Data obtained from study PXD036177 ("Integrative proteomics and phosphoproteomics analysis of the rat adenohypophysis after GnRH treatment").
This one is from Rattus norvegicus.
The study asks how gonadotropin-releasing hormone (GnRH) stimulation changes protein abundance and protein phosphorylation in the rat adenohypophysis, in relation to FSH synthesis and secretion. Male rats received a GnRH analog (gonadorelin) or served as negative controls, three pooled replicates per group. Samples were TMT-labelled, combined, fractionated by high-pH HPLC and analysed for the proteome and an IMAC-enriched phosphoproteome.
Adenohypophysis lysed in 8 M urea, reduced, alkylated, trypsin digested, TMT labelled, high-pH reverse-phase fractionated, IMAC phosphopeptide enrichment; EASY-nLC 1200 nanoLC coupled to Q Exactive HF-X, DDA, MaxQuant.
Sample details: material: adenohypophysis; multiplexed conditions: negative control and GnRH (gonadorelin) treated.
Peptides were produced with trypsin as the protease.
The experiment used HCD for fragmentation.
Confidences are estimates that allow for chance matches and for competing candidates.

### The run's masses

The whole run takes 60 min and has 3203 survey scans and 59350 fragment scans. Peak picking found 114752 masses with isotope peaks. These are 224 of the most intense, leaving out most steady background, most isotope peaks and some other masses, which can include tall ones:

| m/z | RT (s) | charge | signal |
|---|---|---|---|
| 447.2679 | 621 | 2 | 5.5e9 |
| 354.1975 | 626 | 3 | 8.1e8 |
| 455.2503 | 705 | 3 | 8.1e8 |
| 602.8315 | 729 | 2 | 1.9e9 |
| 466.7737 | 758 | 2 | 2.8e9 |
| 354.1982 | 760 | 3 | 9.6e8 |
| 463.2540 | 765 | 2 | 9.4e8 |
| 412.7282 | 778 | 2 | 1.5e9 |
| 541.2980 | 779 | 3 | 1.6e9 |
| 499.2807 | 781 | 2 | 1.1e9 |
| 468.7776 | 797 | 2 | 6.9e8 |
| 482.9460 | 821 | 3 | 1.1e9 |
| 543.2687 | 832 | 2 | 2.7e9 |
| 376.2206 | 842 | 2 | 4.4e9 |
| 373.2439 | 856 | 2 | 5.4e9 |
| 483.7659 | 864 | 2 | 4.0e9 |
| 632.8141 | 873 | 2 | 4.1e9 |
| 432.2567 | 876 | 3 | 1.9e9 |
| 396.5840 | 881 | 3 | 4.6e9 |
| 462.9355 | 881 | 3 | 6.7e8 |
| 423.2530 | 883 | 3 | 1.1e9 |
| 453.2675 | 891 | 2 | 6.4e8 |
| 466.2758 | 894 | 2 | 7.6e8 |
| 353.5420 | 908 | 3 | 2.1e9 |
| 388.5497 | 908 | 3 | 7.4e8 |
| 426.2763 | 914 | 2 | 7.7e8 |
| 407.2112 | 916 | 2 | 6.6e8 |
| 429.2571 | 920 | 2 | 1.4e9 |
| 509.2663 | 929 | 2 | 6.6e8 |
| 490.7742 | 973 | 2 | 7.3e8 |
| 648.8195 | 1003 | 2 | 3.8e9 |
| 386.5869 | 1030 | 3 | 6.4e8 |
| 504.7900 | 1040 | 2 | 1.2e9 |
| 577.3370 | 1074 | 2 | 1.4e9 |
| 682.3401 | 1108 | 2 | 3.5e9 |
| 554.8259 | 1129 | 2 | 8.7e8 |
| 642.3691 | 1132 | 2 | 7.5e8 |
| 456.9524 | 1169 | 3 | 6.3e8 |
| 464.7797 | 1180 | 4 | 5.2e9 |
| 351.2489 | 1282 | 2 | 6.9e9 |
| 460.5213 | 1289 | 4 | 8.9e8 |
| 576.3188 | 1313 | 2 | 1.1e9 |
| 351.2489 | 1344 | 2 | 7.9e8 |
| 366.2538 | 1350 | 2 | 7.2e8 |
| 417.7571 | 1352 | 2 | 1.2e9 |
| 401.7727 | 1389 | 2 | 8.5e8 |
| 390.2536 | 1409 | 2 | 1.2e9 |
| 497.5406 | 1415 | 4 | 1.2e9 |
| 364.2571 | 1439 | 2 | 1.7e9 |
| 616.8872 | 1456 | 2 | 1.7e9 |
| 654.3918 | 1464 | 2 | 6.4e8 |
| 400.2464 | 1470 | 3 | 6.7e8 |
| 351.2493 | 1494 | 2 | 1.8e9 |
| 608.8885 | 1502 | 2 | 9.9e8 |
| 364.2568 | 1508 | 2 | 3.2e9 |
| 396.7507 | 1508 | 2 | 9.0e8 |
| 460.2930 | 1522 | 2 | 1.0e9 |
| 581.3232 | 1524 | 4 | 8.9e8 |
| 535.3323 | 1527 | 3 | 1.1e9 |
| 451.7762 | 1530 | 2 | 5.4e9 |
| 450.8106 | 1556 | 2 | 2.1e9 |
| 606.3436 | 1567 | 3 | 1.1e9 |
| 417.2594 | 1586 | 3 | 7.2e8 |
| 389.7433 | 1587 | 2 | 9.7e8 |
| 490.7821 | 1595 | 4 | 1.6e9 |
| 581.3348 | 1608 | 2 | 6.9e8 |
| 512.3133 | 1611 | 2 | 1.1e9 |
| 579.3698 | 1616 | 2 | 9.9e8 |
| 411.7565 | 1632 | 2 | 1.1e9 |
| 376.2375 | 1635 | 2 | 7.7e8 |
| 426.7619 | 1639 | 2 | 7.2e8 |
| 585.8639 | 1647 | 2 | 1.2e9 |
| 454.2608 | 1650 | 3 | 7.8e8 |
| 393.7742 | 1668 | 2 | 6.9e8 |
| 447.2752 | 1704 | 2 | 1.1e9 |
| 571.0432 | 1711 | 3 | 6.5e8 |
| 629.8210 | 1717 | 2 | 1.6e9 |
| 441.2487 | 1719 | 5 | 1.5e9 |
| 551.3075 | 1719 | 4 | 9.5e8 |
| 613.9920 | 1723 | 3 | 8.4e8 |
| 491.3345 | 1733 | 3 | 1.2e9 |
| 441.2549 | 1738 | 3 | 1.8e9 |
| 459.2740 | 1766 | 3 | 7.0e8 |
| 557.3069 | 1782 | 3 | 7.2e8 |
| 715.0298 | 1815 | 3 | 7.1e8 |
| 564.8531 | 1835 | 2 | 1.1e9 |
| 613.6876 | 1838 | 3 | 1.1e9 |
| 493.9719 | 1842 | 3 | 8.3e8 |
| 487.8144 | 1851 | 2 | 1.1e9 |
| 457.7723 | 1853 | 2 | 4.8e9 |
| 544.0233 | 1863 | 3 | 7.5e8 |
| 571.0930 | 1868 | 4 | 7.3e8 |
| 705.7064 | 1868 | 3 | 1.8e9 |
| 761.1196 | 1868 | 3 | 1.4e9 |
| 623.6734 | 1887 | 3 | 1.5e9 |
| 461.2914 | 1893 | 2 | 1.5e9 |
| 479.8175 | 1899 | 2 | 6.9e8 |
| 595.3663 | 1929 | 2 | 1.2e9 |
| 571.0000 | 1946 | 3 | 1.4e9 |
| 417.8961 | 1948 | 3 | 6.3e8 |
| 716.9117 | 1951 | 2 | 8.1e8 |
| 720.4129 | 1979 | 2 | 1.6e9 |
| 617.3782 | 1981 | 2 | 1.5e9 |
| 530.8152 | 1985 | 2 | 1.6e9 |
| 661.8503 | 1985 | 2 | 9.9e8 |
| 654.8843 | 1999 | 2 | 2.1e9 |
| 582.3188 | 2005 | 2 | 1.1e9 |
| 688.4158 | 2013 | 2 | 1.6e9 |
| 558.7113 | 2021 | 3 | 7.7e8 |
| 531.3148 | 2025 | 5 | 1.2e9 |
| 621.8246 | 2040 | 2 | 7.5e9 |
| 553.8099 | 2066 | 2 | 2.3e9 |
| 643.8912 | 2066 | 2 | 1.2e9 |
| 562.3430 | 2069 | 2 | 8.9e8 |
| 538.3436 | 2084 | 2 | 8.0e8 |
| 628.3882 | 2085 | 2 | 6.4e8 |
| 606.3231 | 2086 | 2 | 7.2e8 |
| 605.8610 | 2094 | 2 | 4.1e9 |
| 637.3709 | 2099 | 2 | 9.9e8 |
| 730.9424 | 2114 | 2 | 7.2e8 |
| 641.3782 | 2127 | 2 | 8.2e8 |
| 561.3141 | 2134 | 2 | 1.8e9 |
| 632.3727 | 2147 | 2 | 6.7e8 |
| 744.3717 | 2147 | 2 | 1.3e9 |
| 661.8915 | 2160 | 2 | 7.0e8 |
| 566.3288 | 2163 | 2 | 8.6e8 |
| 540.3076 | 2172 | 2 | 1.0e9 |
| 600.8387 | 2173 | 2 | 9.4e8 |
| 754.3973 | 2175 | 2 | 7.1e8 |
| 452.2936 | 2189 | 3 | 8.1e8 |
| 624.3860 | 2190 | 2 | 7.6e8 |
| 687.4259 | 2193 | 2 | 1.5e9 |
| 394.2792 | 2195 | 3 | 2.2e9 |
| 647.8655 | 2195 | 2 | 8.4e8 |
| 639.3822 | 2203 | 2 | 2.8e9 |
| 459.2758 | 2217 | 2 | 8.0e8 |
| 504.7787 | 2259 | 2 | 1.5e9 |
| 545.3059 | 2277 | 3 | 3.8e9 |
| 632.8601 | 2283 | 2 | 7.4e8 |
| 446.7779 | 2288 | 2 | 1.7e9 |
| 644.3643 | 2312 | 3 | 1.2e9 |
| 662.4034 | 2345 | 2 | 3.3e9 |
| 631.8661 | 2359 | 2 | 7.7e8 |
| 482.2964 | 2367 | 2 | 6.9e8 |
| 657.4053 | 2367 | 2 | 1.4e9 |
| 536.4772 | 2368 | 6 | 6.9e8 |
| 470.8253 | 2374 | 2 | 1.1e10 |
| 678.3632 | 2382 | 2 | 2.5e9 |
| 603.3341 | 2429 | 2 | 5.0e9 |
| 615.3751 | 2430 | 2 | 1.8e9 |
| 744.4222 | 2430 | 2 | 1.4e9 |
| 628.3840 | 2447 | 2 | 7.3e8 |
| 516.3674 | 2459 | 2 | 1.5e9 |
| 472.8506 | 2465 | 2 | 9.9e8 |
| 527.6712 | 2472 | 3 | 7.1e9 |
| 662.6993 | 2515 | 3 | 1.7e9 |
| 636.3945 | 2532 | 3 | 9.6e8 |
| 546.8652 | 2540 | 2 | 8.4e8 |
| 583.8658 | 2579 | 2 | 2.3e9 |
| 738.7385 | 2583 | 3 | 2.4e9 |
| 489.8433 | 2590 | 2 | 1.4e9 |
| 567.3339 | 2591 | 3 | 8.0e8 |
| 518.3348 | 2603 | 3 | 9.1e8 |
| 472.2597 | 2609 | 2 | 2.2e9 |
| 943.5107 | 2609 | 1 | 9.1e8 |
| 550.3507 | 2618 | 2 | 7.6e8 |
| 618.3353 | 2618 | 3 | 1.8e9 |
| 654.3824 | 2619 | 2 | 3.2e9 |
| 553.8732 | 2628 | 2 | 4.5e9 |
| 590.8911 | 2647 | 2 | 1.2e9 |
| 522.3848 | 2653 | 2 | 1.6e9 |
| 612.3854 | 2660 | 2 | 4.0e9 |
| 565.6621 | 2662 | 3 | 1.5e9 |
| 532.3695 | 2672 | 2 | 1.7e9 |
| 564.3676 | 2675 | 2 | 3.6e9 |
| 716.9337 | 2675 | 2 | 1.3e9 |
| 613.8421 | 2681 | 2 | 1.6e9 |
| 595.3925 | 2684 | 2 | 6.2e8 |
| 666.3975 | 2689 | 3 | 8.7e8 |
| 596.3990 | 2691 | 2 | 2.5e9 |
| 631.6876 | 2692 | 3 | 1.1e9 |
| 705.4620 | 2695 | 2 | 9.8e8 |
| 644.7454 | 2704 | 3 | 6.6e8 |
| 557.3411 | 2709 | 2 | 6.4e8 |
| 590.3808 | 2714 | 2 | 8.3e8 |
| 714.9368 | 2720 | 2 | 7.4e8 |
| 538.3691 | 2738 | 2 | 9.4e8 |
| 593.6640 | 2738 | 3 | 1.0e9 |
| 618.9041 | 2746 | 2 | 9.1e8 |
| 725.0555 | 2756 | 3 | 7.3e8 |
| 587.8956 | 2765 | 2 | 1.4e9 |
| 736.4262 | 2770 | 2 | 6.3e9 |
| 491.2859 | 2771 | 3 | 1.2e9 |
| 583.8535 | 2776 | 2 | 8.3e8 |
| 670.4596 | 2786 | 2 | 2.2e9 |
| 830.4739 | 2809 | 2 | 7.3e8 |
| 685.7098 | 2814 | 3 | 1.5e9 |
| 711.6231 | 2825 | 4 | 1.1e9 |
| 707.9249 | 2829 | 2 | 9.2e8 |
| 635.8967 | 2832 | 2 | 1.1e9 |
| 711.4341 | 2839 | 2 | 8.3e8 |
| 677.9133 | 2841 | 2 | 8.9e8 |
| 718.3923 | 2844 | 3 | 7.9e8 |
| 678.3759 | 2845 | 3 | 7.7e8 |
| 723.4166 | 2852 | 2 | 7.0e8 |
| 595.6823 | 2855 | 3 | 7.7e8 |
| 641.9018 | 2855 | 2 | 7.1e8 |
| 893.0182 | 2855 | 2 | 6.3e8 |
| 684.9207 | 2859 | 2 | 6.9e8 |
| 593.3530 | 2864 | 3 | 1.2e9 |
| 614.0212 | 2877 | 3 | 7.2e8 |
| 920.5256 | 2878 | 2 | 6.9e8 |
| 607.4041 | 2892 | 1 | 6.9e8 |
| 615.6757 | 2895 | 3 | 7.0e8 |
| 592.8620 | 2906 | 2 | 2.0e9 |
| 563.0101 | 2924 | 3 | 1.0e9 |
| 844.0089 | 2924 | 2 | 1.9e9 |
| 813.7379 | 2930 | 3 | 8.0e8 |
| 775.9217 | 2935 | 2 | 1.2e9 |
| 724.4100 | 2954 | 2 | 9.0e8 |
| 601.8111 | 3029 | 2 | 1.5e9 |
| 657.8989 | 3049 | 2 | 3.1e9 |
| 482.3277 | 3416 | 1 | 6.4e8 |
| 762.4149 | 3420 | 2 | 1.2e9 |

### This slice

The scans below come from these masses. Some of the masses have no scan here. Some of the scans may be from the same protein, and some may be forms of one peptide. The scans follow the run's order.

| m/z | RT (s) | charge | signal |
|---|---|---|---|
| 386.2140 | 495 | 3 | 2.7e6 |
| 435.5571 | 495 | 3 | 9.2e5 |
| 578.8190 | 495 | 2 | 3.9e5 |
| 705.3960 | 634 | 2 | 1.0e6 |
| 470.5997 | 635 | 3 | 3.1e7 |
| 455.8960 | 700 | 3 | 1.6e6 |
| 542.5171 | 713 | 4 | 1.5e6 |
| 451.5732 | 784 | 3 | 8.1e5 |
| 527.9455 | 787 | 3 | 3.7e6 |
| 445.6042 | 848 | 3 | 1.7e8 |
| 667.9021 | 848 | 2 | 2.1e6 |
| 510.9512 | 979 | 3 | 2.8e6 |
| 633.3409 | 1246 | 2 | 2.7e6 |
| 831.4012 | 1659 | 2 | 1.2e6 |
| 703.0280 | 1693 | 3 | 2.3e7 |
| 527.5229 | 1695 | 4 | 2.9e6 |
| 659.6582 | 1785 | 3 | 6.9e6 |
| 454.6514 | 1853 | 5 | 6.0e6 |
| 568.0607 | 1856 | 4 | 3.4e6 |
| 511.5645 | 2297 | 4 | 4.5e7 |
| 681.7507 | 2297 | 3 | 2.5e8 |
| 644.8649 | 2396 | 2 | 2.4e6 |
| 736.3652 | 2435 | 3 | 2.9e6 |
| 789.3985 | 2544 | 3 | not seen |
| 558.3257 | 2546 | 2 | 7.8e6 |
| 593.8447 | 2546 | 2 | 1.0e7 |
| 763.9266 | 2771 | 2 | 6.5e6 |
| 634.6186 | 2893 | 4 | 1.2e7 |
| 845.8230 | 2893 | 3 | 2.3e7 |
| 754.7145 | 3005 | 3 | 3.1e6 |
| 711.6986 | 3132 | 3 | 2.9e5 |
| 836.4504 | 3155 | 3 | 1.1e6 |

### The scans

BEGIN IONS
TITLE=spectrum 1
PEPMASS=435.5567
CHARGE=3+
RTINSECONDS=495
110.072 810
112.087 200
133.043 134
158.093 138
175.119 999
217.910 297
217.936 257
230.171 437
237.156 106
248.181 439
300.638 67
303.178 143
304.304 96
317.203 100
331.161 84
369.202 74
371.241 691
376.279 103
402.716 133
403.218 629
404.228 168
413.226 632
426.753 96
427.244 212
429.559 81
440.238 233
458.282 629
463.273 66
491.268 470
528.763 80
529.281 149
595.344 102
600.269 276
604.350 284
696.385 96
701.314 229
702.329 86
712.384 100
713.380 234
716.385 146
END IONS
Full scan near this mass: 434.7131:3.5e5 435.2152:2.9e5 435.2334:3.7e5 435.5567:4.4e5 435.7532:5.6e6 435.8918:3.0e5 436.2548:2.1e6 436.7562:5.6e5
Peptide matches:
#1 (+229.16)-SSSLTC(+57.02)HQR: 99%
Ions assigned:
mz,ion
110.072,imm H
112.087,imm R-NH3
133.043,imm C(cam)
158.093,y1-NH3
175.119,y1
230.171,tag ion
300.638,y4²⁺
303.178,y2
317.203,b1
429.559,parent-H2O³⁺
440.238,y3
463.273,a3
491.268,b3
600.269,y4
604.350,b4
701.314,y5

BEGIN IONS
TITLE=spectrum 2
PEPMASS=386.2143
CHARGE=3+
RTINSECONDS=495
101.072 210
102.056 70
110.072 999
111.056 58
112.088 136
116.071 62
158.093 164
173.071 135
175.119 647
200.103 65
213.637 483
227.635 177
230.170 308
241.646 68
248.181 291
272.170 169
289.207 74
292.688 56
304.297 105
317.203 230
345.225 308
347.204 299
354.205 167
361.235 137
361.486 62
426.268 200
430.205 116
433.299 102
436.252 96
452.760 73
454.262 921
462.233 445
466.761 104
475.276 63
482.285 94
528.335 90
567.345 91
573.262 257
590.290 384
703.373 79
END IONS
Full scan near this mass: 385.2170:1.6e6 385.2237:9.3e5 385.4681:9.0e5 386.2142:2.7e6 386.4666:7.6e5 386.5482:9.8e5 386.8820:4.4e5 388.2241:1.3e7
Peptide matches:
#1 (+229.16)-SHLQDATR: 99%
Ions assigned:
mz,ion
101.072,imm Q
110.072,imm H
112.088,imm R-NH3
158.093,y1-NH3
175.119,y1
227.635,b2²⁺
230.170,tag ion
289.207,a1
317.203,b1
347.204,y3
426.268,a2
436.252,b2-H2O
454.262,b2
462.233,y4
567.345,b3
573.262,y5-NH3
590.290,y5
703.373,y6

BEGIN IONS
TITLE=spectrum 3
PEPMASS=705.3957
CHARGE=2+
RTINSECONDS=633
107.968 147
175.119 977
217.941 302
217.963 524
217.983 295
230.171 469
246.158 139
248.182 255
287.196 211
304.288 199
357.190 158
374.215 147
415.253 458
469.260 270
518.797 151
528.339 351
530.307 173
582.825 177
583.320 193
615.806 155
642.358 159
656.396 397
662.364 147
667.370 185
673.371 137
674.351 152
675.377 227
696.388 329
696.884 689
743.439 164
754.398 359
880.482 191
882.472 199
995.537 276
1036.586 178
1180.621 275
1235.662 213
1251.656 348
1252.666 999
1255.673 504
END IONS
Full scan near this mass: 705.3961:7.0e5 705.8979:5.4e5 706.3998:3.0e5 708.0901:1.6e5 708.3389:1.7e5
Peptide matches:
#1 (+229.16)-GQLQSHGVQAR: 99%
Ions assigned:
mz,ion
175.119,y1
230.171,tag ion
246.158,y2
287.196,b1
357.190,y3-NH3
374.215,y3
415.253,b2
469.260,b7²⁺
518.797,b8²⁺
528.339,b3
530.307,y5
582.825,b9²⁺
656.396,b4
667.370,y6
696.388,parent-H2O²⁺
696.884,parent-NH3²⁺
743.439,b5
754.398,y7
880.482,b6
882.472,y8
995.537,y9
1036.586,b8
1235.662,b10

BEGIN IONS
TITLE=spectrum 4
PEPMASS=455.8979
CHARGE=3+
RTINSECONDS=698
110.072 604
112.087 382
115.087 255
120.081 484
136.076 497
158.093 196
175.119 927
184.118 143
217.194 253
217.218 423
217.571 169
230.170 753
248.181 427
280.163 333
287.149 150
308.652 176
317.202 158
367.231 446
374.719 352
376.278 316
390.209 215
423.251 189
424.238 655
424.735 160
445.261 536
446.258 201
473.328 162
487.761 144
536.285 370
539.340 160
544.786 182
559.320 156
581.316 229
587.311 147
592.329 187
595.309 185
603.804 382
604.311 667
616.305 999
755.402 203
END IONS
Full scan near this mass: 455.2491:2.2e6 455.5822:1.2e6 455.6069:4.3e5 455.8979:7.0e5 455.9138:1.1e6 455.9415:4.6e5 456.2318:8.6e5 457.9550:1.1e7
Peptide matches:
#1 (+229.16)-HGYENPTYR: 99%
Ions assigned:
mz,ion
110.072,imm H
112.087,imm R-NH3
136.076,imm Y
158.093,y1-NH3
175.119,y1
184.118,b1²⁺
230.170,tag ion
367.231,b1
536.285,y4
559.320,a3
587.311,b3

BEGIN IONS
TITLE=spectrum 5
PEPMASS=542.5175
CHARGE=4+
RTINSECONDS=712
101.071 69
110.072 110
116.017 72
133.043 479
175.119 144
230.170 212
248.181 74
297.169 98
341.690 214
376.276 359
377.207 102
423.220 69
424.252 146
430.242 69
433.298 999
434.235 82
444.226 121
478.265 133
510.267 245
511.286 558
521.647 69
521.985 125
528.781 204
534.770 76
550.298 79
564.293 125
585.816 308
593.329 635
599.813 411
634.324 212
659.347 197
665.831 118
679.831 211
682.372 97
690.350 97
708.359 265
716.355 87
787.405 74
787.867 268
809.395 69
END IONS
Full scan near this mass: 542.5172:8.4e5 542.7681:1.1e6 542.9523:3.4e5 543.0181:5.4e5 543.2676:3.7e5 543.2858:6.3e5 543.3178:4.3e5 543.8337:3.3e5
Peptide matches:
#1 (+229.16)-GHTGERPYAC(+57.02)TDC(+57.02)GK(+229.16): 99%
Ions assigned:
mz,ion
110.072,imm H
133.043,imm C(cam)
230.170,tag ion
297.169,y3²⁺
376.276,y1
424.252,b2
433.298,y2
434.235,b6²⁺
564.293,b8²⁺
593.329,y3
599.813,b9²⁺
679.831,b10²⁺
690.350,y4-H2O
708.359,y4
787.867,b12²⁺
809.395,y5

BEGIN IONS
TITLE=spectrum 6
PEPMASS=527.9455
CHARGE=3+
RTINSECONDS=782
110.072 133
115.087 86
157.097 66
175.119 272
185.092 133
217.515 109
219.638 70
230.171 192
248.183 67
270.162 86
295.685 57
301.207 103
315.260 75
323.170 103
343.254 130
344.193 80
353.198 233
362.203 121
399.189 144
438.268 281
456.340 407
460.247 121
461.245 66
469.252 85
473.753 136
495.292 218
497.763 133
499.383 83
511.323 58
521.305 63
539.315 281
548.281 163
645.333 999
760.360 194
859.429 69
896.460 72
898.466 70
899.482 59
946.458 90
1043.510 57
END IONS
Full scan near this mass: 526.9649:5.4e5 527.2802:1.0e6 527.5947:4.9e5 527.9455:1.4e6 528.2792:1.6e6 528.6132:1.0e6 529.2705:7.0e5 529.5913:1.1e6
Peptide matches:
#1 (+229.16)-AHTPSVDPSSQAR: 99%
Ions assigned:
mz,ion
110.072,imm H
157.097,internal-PS-CO
175.119,y1
185.092,internal-PS
219.638,b2²⁺
230.171,tag ion
270.162,b3²⁺
301.207,b1
323.170,y6²⁺
353.198,b5-H2O²⁺
362.203,b5²⁺
399.189,internal-PSVD
438.268,b2
460.247,b7-H2O²⁺
461.245,y4
469.252,b7²⁺
511.323,a3
521.305,b3-H2O
539.315,b3
548.281,y5
645.333,y6
760.360,y7
859.429,y8
946.458,y9
1043.510,y10

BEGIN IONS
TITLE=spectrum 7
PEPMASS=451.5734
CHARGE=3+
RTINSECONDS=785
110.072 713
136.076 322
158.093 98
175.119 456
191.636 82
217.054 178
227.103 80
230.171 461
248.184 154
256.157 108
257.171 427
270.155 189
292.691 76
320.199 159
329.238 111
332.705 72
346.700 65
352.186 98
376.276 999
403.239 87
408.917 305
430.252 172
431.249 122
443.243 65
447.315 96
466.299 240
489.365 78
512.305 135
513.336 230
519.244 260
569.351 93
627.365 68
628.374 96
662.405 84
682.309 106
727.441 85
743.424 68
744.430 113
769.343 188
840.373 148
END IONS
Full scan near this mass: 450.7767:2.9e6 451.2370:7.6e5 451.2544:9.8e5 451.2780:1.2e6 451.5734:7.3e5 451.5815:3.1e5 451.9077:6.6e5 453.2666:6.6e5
Peptide matches:
#1 (+229.16)-C(+57.02)EYSAHK(+229.16): 99%
Ions assigned:
mz,ion
110.072,imm H
136.076,imm Y
230.171,tag ion
257.171,y2²⁺
292.691,y3²⁺
376.276,y1
513.336,y2
519.244,b2
682.309,b3
769.343,b4
840.373,b5

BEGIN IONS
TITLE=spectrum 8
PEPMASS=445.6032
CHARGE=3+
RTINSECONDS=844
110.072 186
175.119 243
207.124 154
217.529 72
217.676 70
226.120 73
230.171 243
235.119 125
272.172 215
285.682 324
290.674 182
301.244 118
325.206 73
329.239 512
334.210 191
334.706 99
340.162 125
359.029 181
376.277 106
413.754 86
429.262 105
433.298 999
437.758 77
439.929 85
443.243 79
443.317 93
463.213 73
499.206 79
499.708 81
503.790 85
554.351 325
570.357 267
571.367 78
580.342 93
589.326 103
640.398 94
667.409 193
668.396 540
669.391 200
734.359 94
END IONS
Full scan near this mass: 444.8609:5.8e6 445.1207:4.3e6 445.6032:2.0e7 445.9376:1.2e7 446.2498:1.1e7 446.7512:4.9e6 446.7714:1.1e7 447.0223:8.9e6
Peptide matches:
#1 (+229.16)-VPQNPHGK(+229.16): 99%
Ions assigned:
mz,ion
110.072,imm H
207.124,internal-PH-CO
226.120,internal-PQ
230.171,tag ion
235.119,internal-PH
285.682,y3²⁺
301.244,a1
329.239,b1
334.210,y4²⁺
340.162,internal-PQN
376.277,y1
433.298,y2
439.929,parent-NH3³⁺
443.243,b6-NH3²⁺
503.790,y7²⁺
554.351,b3
570.357,y3
640.398,a4
667.409,y4
668.396,b4

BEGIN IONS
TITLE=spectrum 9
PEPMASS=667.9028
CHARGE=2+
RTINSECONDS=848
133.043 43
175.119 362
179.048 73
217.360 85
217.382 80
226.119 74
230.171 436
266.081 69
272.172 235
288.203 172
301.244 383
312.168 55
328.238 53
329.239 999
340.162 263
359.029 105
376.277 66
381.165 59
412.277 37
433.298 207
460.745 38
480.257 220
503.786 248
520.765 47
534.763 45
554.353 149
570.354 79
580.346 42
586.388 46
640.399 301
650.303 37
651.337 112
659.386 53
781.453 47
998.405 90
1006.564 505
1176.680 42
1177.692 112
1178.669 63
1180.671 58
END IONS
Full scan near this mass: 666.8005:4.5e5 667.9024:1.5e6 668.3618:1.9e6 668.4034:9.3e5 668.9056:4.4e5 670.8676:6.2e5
Same neutral mass as scan 8, in a different charge state and at about the same time. Recurring here: that scan's b1, b3, y1, y2, y3 and y7²⁺.
Peptide matches:
#1 (+229.16)-VPQNPHGK(+229.16): 98%
Ions assigned:
mz,ion
226.119,internal-PQ
230.171,tag ion
301.244,a1
329.239,b1
340.162,internal-PQN
376.277,y1
433.298,y2
503.786,y7²⁺
554.353,b3
570.354,y3
659.386,parent-NH3²⁺
781.453,y5
1006.564,y7

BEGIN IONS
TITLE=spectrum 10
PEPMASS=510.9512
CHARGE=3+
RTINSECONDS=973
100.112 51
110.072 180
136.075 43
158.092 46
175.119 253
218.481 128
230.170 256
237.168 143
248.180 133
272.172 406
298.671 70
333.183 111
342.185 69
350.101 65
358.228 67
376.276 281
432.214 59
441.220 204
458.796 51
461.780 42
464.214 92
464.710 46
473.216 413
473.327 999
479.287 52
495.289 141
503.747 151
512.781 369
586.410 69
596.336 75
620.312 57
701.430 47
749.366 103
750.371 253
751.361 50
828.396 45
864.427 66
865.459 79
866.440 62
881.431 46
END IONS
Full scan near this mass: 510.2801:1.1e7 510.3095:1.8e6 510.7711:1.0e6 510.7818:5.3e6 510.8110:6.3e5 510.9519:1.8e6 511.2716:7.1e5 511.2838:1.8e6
Peptide matches:
#1 (+229.16)-QHTSM(+15.99)DLPK(+229.16): 99%
Ions assigned:
mz,ion
110.072,imm H
230.170,tag ion
237.168,y2²⁺
298.671,b3²⁺
333.183,b4-H2O²⁺
342.185,b4²⁺
350.101,internal-SM(+15.99)D
358.228,b1
376.276,y1
464.214,b6-H2O²⁺
464.710,b6-NH3²⁺
473.216,b6²⁺
473.327,y2
495.289,b2
586.410,y3
596.336,b3
701.430,y4
881.431,b6-CH4SO

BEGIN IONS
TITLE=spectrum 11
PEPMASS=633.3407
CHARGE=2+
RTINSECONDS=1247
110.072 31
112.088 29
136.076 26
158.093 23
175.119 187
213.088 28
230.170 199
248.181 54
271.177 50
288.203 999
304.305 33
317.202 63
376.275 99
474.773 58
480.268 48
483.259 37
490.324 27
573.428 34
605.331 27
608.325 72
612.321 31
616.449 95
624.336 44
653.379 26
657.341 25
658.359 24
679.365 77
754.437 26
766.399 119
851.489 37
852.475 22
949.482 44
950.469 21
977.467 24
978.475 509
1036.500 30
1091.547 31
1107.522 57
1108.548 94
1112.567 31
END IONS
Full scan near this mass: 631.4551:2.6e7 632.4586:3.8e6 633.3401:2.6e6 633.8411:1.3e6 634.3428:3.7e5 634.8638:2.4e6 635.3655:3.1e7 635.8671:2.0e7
Peptide matches:
#1 (+229.16)-SYQASPDLR: 99%
Ions assigned:
mz,ion
112.088,imm R-NH3
136.076,imm Y
158.093,y1-NH3
175.119,y1
213.088,internal-PD
230.170,tag ion
271.177,y2-NH3
288.203,y2
317.202,b1
480.268,b2
483.259,y4-NH3
608.325,b3
624.336,parent-H2O²⁺
658.359,y6
679.365,b4
766.399,b5
949.482,y8
978.475,b7
1091.547,b8

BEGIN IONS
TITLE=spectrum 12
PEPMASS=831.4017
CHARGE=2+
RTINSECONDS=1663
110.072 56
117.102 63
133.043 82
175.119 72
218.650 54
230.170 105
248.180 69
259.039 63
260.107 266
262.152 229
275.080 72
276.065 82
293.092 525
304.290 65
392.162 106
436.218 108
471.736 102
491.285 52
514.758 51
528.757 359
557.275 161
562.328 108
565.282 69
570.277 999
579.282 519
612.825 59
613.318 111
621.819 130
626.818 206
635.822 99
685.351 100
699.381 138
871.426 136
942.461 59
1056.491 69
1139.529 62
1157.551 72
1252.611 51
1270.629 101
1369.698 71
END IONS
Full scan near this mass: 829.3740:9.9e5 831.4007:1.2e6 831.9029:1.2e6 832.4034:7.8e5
Peptide matches:
#1 (+229.16)-FNAHGDANTIVC(+57.02)N: 99%
Ions assigned:
mz,ion
110.072,imm H
133.043,imm C(cam)
230.170,tag ion
260.107,internal-VC(+57.02)
275.080,y2-H2O
276.065,y2-NH3
293.092,y2
392.162,y3
436.218,b6²⁺
471.736,b7²⁺
491.285,b2
528.757,b8²⁺
562.328,b3
570.277,b9-H2O²⁺
579.282,b9²⁺
626.818,b10-H2O²⁺
635.822,b10²⁺
685.351,b11²⁺
699.381,b4
871.426,b6
942.461,b7
1056.491,b8
1139.529,b9-H2O
1157.551,b9
1252.611,b10-H2O
1270.629,b10
1369.698,b11

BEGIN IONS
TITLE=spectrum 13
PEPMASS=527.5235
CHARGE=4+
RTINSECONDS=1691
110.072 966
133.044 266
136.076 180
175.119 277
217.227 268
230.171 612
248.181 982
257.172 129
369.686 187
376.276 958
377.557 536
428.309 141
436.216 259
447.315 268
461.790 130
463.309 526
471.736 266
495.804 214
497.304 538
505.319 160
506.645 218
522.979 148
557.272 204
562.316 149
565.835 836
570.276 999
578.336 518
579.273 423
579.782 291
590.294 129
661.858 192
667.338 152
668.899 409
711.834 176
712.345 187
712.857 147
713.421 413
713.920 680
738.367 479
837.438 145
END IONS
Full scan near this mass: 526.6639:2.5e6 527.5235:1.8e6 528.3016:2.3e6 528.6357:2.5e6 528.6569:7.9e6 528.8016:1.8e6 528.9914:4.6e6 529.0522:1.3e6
Compared with scan 12, the neutral mass is about 445.28 Da heavier. Shared peaks include scan 12's b3, b6²⁺ and b7²⁺. Moved by the same mass: that scan's y2 to 738.367 (y4 here), y3 to 837.438 (y5 here).
Peptide matches:
#1 (+229.16)-FNAHGDANTIVC(+57.02)N(+0.98)SK(+229.16): 99%
Ions assigned:
mz,ion
110.072,imm H
133.044,imm C(cam)
230.171,tag ion
369.686,y4²⁺
376.276,y1
436.216,b6²⁺
463.309,y2
471.736,b7²⁺
562.316,b3
570.276,b9-H2O²⁺
578.336,y3
667.338,y10-H2O²⁺
738.367,y4
837.438,y5

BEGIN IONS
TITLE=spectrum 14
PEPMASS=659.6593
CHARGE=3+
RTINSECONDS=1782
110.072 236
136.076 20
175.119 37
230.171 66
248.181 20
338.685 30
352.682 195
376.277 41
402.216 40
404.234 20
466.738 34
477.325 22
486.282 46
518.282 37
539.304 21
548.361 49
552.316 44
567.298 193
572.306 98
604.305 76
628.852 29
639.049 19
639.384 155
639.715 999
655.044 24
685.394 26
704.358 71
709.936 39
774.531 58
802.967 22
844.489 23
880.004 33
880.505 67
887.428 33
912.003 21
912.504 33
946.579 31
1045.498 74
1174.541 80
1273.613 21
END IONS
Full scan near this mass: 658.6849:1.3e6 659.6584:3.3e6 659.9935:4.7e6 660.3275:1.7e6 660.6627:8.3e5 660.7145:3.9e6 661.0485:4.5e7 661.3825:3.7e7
Peptide matches:
#1 (+229.16)-SSYHVEGTGYDTYLR: 99%
Ions assigned:
mz,ion
110.072,imm H
136.076,imm Y
175.119,y1
230.171,tag ion
352.682,b4²⁺
402.216,b5²⁺
404.234,b2
466.738,b6²⁺
539.304,a3
552.316,y4
567.298,b3
704.358,b4
887.428,y7
1045.498,y9
1174.541,y10
1273.613,y11

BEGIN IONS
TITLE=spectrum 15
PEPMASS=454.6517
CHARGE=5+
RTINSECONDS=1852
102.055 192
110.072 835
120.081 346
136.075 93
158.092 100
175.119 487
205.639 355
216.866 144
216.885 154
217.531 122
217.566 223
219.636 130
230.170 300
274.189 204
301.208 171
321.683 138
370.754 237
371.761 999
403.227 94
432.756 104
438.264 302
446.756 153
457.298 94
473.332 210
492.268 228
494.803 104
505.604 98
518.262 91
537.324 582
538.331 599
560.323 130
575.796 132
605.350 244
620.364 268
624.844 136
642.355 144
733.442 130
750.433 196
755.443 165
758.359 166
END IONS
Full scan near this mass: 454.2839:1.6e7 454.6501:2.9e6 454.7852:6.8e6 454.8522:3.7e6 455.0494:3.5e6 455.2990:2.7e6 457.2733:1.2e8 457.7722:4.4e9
Peptide matches:
#1 (+229.16)-AHFGIHEEMLK(+229.16)DEVR: 99%
Ions assigned:
mz,ion
102.055,imm E
110.072,imm H
120.081,imm F
158.092,y1-NH3
175.119,y1
219.636,b2²⁺
230.170,tag ion
274.189,y2
301.208,b1
321.683,b4²⁺
403.227,y3
438.264,b2
446.756,b6²⁺
494.803,y6²⁺
505.604,y10³⁺
518.262,y4
560.323,y7²⁺
575.796,b8²⁺
624.844,y8²⁺
642.355,b4
755.443,b5

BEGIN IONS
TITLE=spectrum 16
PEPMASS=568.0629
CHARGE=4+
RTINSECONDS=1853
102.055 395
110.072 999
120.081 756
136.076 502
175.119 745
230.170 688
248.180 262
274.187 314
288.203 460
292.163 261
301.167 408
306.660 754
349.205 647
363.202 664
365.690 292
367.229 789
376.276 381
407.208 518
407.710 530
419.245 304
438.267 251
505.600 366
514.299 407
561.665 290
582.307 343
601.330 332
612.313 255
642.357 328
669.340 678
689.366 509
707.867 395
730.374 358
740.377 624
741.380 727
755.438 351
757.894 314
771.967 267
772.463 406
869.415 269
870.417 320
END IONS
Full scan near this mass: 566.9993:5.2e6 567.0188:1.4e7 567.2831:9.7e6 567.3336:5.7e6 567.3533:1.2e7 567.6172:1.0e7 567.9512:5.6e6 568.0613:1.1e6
Same neutral mass as scan 15, at another charge and at about the same time. Shared peaks include scan 15's b2, b4, b5, y1, y2 and y10³⁺.
Peptide matches:
#1 (+229.16)-AHFGIHEEMLK(+229.16)DEVR: 60%
Ions assigned:
mz,ion
102.055,imm E
110.072,imm H
120.081,imm F
175.119,y1
230.170,tag ion
274.187,y2
438.267,b2
505.600,y10³⁺
642.357,b4
689.366,y9²⁺
755.438,b5
757.894,y10²⁺

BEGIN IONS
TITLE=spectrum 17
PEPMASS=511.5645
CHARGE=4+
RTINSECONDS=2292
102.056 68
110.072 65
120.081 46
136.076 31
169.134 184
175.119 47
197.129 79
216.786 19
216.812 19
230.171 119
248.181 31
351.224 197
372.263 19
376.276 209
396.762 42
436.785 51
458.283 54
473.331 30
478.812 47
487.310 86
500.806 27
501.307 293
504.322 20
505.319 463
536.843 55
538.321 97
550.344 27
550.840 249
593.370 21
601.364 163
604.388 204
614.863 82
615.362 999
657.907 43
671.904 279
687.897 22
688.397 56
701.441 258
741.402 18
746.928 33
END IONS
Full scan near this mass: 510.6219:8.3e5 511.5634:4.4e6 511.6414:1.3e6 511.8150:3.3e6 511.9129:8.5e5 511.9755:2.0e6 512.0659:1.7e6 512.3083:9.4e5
Peptide matches:
#1 (+229.16)-GK(+229.16)VEEVELPVEK(+229.16): 99%
Ions assigned:
mz,ion
102.056,imm E
169.134,internal-PV-CO
197.129,internal-PV
230.171,tag ion
351.224,y4²⁺
372.263,b3²⁺
376.276,y1
436.785,b4²⁺
487.310,y2-H2O
501.307,b5²⁺
505.319,y2
550.840,b6²⁺
604.388,y3
615.362,b7²⁺
671.904,b8²⁺
701.441,y4

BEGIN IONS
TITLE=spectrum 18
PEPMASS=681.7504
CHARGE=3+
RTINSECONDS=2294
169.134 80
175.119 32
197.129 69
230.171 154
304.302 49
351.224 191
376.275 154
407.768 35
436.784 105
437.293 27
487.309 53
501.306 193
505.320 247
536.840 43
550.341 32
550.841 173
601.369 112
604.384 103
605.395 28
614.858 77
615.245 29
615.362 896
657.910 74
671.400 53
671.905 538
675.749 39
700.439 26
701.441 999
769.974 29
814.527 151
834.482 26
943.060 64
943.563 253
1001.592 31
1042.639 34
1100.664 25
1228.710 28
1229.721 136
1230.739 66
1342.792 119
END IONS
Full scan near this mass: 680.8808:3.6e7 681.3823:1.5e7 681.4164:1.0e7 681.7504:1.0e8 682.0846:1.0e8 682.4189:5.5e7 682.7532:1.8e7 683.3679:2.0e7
Same neutral mass as scan 17, in a different charge state and at about the same time. Shared peaks include that scan's b6²⁺, b7²⁺, b8²⁺, y1, y2, y3, y4 and y4²⁺.
Peptide matches:
#1 (+229.16)-GK(+229.16)VEEVELPVEK(+229.16): 99%
Ions assigned:
mz,ion
169.134,internal-PV-CO
197.129,internal-PV
230.171,tag ion
351.224,y4²⁺
376.275,y1
407.768,y5²⁺
436.784,b4²⁺
487.309,y2-H2O
501.306,b5²⁺
505.320,y2
550.841,b6²⁺
604.384,y3
615.362,b7²⁺
671.905,b8²⁺
675.749,parent-H2O³⁺
701.441,y4
769.974,b10²⁺
814.527,y5
834.482,b11²⁺
943.563,y6
1001.592,b5
1042.639,y7
1100.664,b6
1229.721,b7
1342.792,b8

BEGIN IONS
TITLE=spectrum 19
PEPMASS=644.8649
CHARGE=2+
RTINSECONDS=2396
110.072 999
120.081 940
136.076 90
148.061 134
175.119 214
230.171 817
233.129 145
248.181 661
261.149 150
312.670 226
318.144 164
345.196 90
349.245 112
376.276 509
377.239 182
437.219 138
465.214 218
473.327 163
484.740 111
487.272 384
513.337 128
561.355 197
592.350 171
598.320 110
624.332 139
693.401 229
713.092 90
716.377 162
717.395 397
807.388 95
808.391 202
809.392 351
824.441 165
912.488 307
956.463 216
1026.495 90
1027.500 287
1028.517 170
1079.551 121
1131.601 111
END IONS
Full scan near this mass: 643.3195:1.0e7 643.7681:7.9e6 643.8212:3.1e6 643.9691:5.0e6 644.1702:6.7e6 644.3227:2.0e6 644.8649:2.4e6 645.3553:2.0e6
Peptide matches:
#1 (+229.16)-FPGLNENLR: 90%
Ions assigned:
mz,ion
120.081,imm F
175.119,y1
230.171,tag ion
349.245,a1
377.239,b1
912.488,y8

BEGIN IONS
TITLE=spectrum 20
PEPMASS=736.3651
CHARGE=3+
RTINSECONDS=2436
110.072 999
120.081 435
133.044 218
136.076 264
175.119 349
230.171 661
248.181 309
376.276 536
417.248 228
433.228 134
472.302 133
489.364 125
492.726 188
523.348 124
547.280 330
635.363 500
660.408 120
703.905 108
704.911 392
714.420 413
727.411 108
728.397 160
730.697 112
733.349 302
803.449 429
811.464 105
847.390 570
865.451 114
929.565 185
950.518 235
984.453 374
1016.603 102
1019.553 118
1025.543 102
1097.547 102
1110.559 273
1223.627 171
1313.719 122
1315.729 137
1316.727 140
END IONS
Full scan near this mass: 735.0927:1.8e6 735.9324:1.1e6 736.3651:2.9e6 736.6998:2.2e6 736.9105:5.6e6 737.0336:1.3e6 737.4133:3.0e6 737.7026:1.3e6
Peptide matches:
#1 (+229.16)-ELYPAFC(+57.02)IHNGGSDLER: 99%
Ions assigned:
mz,ion
110.072,imm H
120.081,imm F
133.044,imm C(cam)
136.076,imm Y
175.119,y1
230.171,tag ion
417.248,y3
472.302,b2
492.726,y9²⁺
635.363,b3
730.697,parent-NH3³⁺
733.349,y7
803.449,b5
847.390,y8
950.518,b6
984.453,y9
1097.547,y10
1110.559,b7
1223.627,b8

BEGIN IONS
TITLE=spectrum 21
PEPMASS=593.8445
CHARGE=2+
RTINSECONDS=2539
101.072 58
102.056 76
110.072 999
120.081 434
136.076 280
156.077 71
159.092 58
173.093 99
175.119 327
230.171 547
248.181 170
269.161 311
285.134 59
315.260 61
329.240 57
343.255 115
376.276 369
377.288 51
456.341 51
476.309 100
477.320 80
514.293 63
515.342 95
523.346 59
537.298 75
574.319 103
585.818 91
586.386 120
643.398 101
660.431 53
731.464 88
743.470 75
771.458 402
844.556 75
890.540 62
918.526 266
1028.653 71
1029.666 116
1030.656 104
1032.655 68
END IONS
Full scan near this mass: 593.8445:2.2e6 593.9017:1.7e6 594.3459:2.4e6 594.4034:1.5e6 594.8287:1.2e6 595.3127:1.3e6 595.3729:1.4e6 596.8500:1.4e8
Peptide matches:
#1 (+229.16)-TLAAGQFHI: 98%
Ions assigned:
mz,ion
101.072,imm Q
110.072,imm H
120.081,imm F
230.171,tag ion
269.161,y2
285.134,internal-FH
515.342,b3
643.398,b5
771.458,b6
918.526,b7

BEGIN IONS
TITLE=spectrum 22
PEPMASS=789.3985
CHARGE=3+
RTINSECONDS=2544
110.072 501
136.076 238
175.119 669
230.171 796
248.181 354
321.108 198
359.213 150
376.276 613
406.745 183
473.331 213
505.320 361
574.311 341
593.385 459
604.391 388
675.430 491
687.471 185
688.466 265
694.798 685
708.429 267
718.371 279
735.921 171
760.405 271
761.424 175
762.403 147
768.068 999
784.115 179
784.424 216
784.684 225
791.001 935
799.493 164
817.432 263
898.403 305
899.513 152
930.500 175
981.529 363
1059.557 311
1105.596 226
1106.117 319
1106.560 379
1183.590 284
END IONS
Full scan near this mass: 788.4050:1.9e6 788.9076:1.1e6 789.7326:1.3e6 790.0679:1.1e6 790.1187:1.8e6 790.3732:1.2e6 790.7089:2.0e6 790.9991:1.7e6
Peptide matches:
#1 (+229.16)-EFPDVLEC(+57.02)TM(+15.99)SHAVEK(+229.16): 99%
Ions assigned:
mz,ion
110.072,imm H
230.171,tag ion
359.213,b1
376.276,y1
406.745,y5²⁺
505.320,y2
574.311,y8²⁺
604.391,y3
675.430,y4
718.371,b4
768.068,parent-CH4SO³⁺
817.432,b5
899.513,y6
930.500,b6
1059.557,b7
1183.590,parent²⁺

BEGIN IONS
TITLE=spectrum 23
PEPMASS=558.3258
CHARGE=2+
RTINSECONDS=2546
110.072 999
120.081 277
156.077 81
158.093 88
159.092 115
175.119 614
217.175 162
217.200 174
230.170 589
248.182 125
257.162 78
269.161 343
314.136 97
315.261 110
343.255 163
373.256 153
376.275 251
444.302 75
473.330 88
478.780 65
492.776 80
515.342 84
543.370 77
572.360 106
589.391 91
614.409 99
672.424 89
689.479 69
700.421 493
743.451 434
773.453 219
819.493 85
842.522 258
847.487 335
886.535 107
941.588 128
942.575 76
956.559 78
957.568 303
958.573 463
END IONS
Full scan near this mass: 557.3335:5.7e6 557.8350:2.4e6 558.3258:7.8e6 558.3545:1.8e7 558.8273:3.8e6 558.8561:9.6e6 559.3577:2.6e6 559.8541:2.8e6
Peptide matches:
#1 (+229.16)-TLAGQFHI: 75%
Ions assigned:
mz,ion
110.072,imm H
120.081,imm F
230.170,tag ion
269.161,y2
444.302,b2
492.776,b7²⁺
515.342,b3
572.360,b4
672.424,a5
700.421,b5
819.493,a6
847.487,b6

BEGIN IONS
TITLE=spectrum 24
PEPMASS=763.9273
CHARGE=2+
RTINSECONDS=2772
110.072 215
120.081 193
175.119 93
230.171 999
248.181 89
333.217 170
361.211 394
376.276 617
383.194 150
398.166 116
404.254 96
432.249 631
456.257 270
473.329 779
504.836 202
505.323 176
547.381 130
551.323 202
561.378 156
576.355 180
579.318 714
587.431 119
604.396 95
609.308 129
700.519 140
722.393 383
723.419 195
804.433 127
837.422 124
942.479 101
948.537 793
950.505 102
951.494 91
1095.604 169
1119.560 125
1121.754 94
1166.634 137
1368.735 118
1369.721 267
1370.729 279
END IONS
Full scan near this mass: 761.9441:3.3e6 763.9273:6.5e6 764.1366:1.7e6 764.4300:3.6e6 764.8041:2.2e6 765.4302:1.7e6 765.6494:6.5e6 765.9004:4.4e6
Peptide matches:
#1 (+229.16)-MAFPQFAEK(+229.16): 99%
Ions assigned:
mz,ion
120.081,imm F
230.171,tag ion
333.217,a1
361.211,b1
376.276,y1
404.254,a2
432.249,b2
505.323,y2
551.323,a3
576.355,y3
579.318,b3
723.419,y4
804.433,b5
948.537,y6
951.494,b6
1095.604,y7
1166.634,y8

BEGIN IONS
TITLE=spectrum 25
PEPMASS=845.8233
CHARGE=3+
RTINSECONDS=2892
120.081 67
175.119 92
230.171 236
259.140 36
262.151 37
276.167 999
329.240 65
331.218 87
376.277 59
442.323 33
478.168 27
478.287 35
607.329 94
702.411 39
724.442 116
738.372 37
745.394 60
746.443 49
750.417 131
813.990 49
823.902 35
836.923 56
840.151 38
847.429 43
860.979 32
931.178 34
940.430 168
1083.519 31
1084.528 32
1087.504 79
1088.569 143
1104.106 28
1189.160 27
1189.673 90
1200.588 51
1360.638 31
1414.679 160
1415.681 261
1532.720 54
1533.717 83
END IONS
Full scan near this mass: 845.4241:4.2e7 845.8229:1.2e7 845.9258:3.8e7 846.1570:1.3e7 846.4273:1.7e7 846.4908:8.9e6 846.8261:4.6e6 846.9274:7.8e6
Peptide matches:
#1 (+229.16)-VLMEIFQK(+229.16)PQEQTEK(+229.16): 90%
Ions assigned:
mz,ion
120.081,imm F
230.171,tag ion
329.240,b1
376.277,y1
442.323,b2
702.411,b4
724.442,b8²⁺
840.151,parent-NH3³⁺
860.979,y10²⁺
1088.569,y7
1104.106,y14²⁺

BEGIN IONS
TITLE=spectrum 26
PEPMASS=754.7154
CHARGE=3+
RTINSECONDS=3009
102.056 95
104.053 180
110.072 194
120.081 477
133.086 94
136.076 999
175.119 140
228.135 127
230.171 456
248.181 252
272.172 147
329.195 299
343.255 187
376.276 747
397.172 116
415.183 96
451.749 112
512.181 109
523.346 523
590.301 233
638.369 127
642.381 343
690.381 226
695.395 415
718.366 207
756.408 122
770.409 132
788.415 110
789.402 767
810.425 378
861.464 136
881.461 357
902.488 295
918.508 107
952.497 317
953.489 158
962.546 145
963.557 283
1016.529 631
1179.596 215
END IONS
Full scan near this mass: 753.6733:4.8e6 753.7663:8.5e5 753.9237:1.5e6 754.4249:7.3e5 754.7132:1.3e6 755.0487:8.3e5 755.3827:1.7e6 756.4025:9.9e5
Peptide matches:
#1 (+229.16)-LN(+0.98)MEAINYMAADGDFK(+229.16): 90%
Ions assigned:
mz,ion
102.056,imm E
104.053,imm M
120.081,imm F
136.076,imm Y
228.135,internal-IN
230.171,tag ion
343.255,b1
376.276,y1
523.346,y2
638.369,y3
695.395,y4
718.366,b4
789.402,b5
810.425,y5
881.461,y6
902.488,b6
952.497,y7
1016.529,b7
1179.596,b8

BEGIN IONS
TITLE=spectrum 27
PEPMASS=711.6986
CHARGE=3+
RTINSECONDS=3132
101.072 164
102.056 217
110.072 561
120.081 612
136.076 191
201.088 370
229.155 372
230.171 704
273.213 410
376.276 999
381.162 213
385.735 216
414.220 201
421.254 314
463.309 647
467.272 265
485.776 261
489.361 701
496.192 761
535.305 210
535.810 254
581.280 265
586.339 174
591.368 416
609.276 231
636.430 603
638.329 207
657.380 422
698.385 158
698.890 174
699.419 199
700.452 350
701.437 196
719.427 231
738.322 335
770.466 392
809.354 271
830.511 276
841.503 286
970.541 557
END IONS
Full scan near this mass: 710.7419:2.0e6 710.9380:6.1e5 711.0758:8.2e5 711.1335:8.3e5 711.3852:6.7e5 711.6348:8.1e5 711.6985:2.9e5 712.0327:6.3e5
Peptide matches:
#1 (+229.16)-C(+47.98)DLEAAFFEGHFLK(+229.16): 90%
Ions assigned:
mz,ion
102.056,imm E
110.072,imm H
120.081,imm F
201.088,internal-EA
230.171,tag ion
376.276,y1
381.162,b1
489.361,y2
496.192,b2
581.280,a3
609.276,b3
636.430,y3
698.385,y10²⁺
698.890,y10²⁺ iso1
738.322,b4
809.354,b5
830.511,y5

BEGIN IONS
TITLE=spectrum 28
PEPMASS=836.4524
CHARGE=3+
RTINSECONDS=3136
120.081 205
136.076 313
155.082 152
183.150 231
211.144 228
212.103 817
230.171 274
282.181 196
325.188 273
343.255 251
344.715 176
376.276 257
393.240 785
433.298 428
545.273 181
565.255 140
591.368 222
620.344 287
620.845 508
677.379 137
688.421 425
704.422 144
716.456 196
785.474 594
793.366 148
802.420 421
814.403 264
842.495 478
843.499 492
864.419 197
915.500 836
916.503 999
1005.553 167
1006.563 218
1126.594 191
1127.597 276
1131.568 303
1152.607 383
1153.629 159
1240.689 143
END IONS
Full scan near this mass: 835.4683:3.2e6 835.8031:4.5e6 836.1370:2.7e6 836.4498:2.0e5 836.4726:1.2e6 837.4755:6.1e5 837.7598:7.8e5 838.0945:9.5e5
Peptide matches: no peptide assigned
Seems to contain ions of: (+229.16)-SLEGADLPNLLFYGPPGTGK(+229.16), charge 3, m/z 835.47; its peaks: y1 376.276, y2 433.298, y4 591.368, y5 688.421, y6 785.474, y7 842.495, b7 915.500, y8 1005.553, b9 1126.594

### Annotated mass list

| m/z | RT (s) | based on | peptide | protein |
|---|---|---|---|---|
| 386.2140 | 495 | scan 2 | (+229.16)-SHLQDATR | Rbm10 |
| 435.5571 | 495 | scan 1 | (+229.16)-SSSLTC(+57.02)HQR | Zfp668 |
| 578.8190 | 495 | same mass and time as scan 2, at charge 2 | (+229.16)-SHLQDATR | Rbm10 |
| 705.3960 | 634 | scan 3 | (+229.16)-GQLQSHGVQAR | Rbm10 |
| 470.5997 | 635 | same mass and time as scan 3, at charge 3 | (+229.16)-GQLQSHGVQAR | Rbm10 |
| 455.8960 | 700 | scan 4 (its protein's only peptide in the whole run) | (+229.16)-HGYENPTYR | Aplp1 (rests on one peptide) |
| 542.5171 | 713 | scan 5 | (+229.16)-GHTGERPYAC(+57.02)TDC(+57.02)GK(+229.16) | Zfp668 |
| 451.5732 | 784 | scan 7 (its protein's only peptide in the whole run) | (+229.16)-C(+57.02)EYSAHK(+229.16) | Adissp (rests on one peptide) |
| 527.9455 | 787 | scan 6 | (+229.16)-AHTPSVDPSSQAR | Dock8 |
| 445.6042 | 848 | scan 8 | (+229.16)-VPQNPHGK(+229.16) | Ncl |
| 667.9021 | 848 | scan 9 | (+229.16)-VPQNPHGK(+229.16) | Ncl |
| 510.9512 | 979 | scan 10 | (+229.16)-QHTSM(+15.99)DLPK(+229.16) | Rbm10 |
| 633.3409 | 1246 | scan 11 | (+229.16)-SYQASPDLR | Dock8 |
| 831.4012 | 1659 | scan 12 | (+229.16)-FNAHGDANTIVC(+57.02)N | Lgals1 |
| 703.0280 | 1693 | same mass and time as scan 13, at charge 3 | (+229.16)-FNAHGDANTIVC(+57.02)N(+0.98)SK(+229.16) | Lgals1 |
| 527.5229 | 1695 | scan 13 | (+229.16)-FNAHGDANTIVC(+57.02)N(+0.98)SK(+229.16) | Lgals1 |
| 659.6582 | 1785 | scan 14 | (+229.16)-SSYHVEGTGYDTYLR | Fhip2a |
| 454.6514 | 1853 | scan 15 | (+229.16)-AHFGIHEEMLK(+229.16)DEVR | Prmt1 |
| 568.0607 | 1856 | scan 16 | (+229.16)-AHFGIHEEMLK(+229.16)DEVR (uncertain) | Prmt1, if the peptide is right |
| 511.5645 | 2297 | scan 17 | (+229.16)-GK(+229.16)VEEVELPVEK(+229.16) | Prmt1 |
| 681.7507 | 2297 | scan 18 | (+229.16)-GK(+229.16)VEEVELPVEK(+229.16) | Prmt1 |
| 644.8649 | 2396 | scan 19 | (+229.16)-FPGLNENLR | Dock8 |
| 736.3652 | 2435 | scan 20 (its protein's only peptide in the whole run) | (+229.16)-ELYPAFC(+57.02)IHNGGSDLER | Ube3c (rests on one peptide) |
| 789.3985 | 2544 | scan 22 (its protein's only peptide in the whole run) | (+229.16)-EFPDVLEC(+57.02)TM(+15.99)SHAVEK(+229.16) | Gclm (rests on one peptide) |
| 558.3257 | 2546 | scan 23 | (+229.16)-TLAGQFHI (uncertain) | Ipo8, if the peptide is right |
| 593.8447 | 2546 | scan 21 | (+229.16)-TLAAGQFHI | a variant or close relative of Ipo8 |
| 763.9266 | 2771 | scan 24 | (+229.16)-MAFPQFAEK(+229.16) | Usp14 |
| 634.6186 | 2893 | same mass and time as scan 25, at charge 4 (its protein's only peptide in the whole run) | (+229.16)-VLMEIFQK(+229.16)PQEQTEK(+229.16) | Nmu (rests on one peptide) |
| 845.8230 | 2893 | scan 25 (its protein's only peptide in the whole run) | (+229.16)-VLMEIFQK(+229.16)PQEQTEK(+229.16) | Nmu (rests on one peptide) |
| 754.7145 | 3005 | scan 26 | (+229.16)-LN(+0.98)MEAINYMAADGDFK(+229.16) | Lgals1 |
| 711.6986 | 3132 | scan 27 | (+229.16)-C(+47.98)DLEAAFFEGHFLK(+229.16) | Fhip2a |
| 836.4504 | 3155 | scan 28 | unknown | - |

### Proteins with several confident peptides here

- Scans 1 and 5: 2 peptides of Zinc finger protein 668 (Zfp668, A0ABK0LJY6). These scans cover residues 242-256 and 317-325 of its 700 residues.
- Scans 2, 3 and 10: 3 peptides of RNA-binding protein 10 (Rbm10, P70501). These scans cover residues 70-80, 102-109 and 629-637 of its 852 residues.
- Scans 6, 11 and 19: 3 peptides of Dedicator of cytokinesis 8 (Dock8, A0A8I6A829). These scans cover residues 321-333, 1392-1400 and 1636-1644 of its 2102 residues.
- Scans 12, 13 and 26: 3 peptides of Galectin-1 (Lgals1, P11762). These scans cover residues 50-64 and 113-128 of its 135 residues.
- Scans 14 and 27: 2 peptides of FHF complex subunit HOOK interacting protein 2A (Fhip2a, D4A3I5). These scans cover residues 613-627 and 655-668 of its 796 residues.
- Scans 15, 17 and 18: 2 peptides of Protein arginine N-methyltransferase 1 (Prmt1, Q63009). These scans cover residues 40-54 and 126-137 of its 353 residues. Scan 16 may belong here too.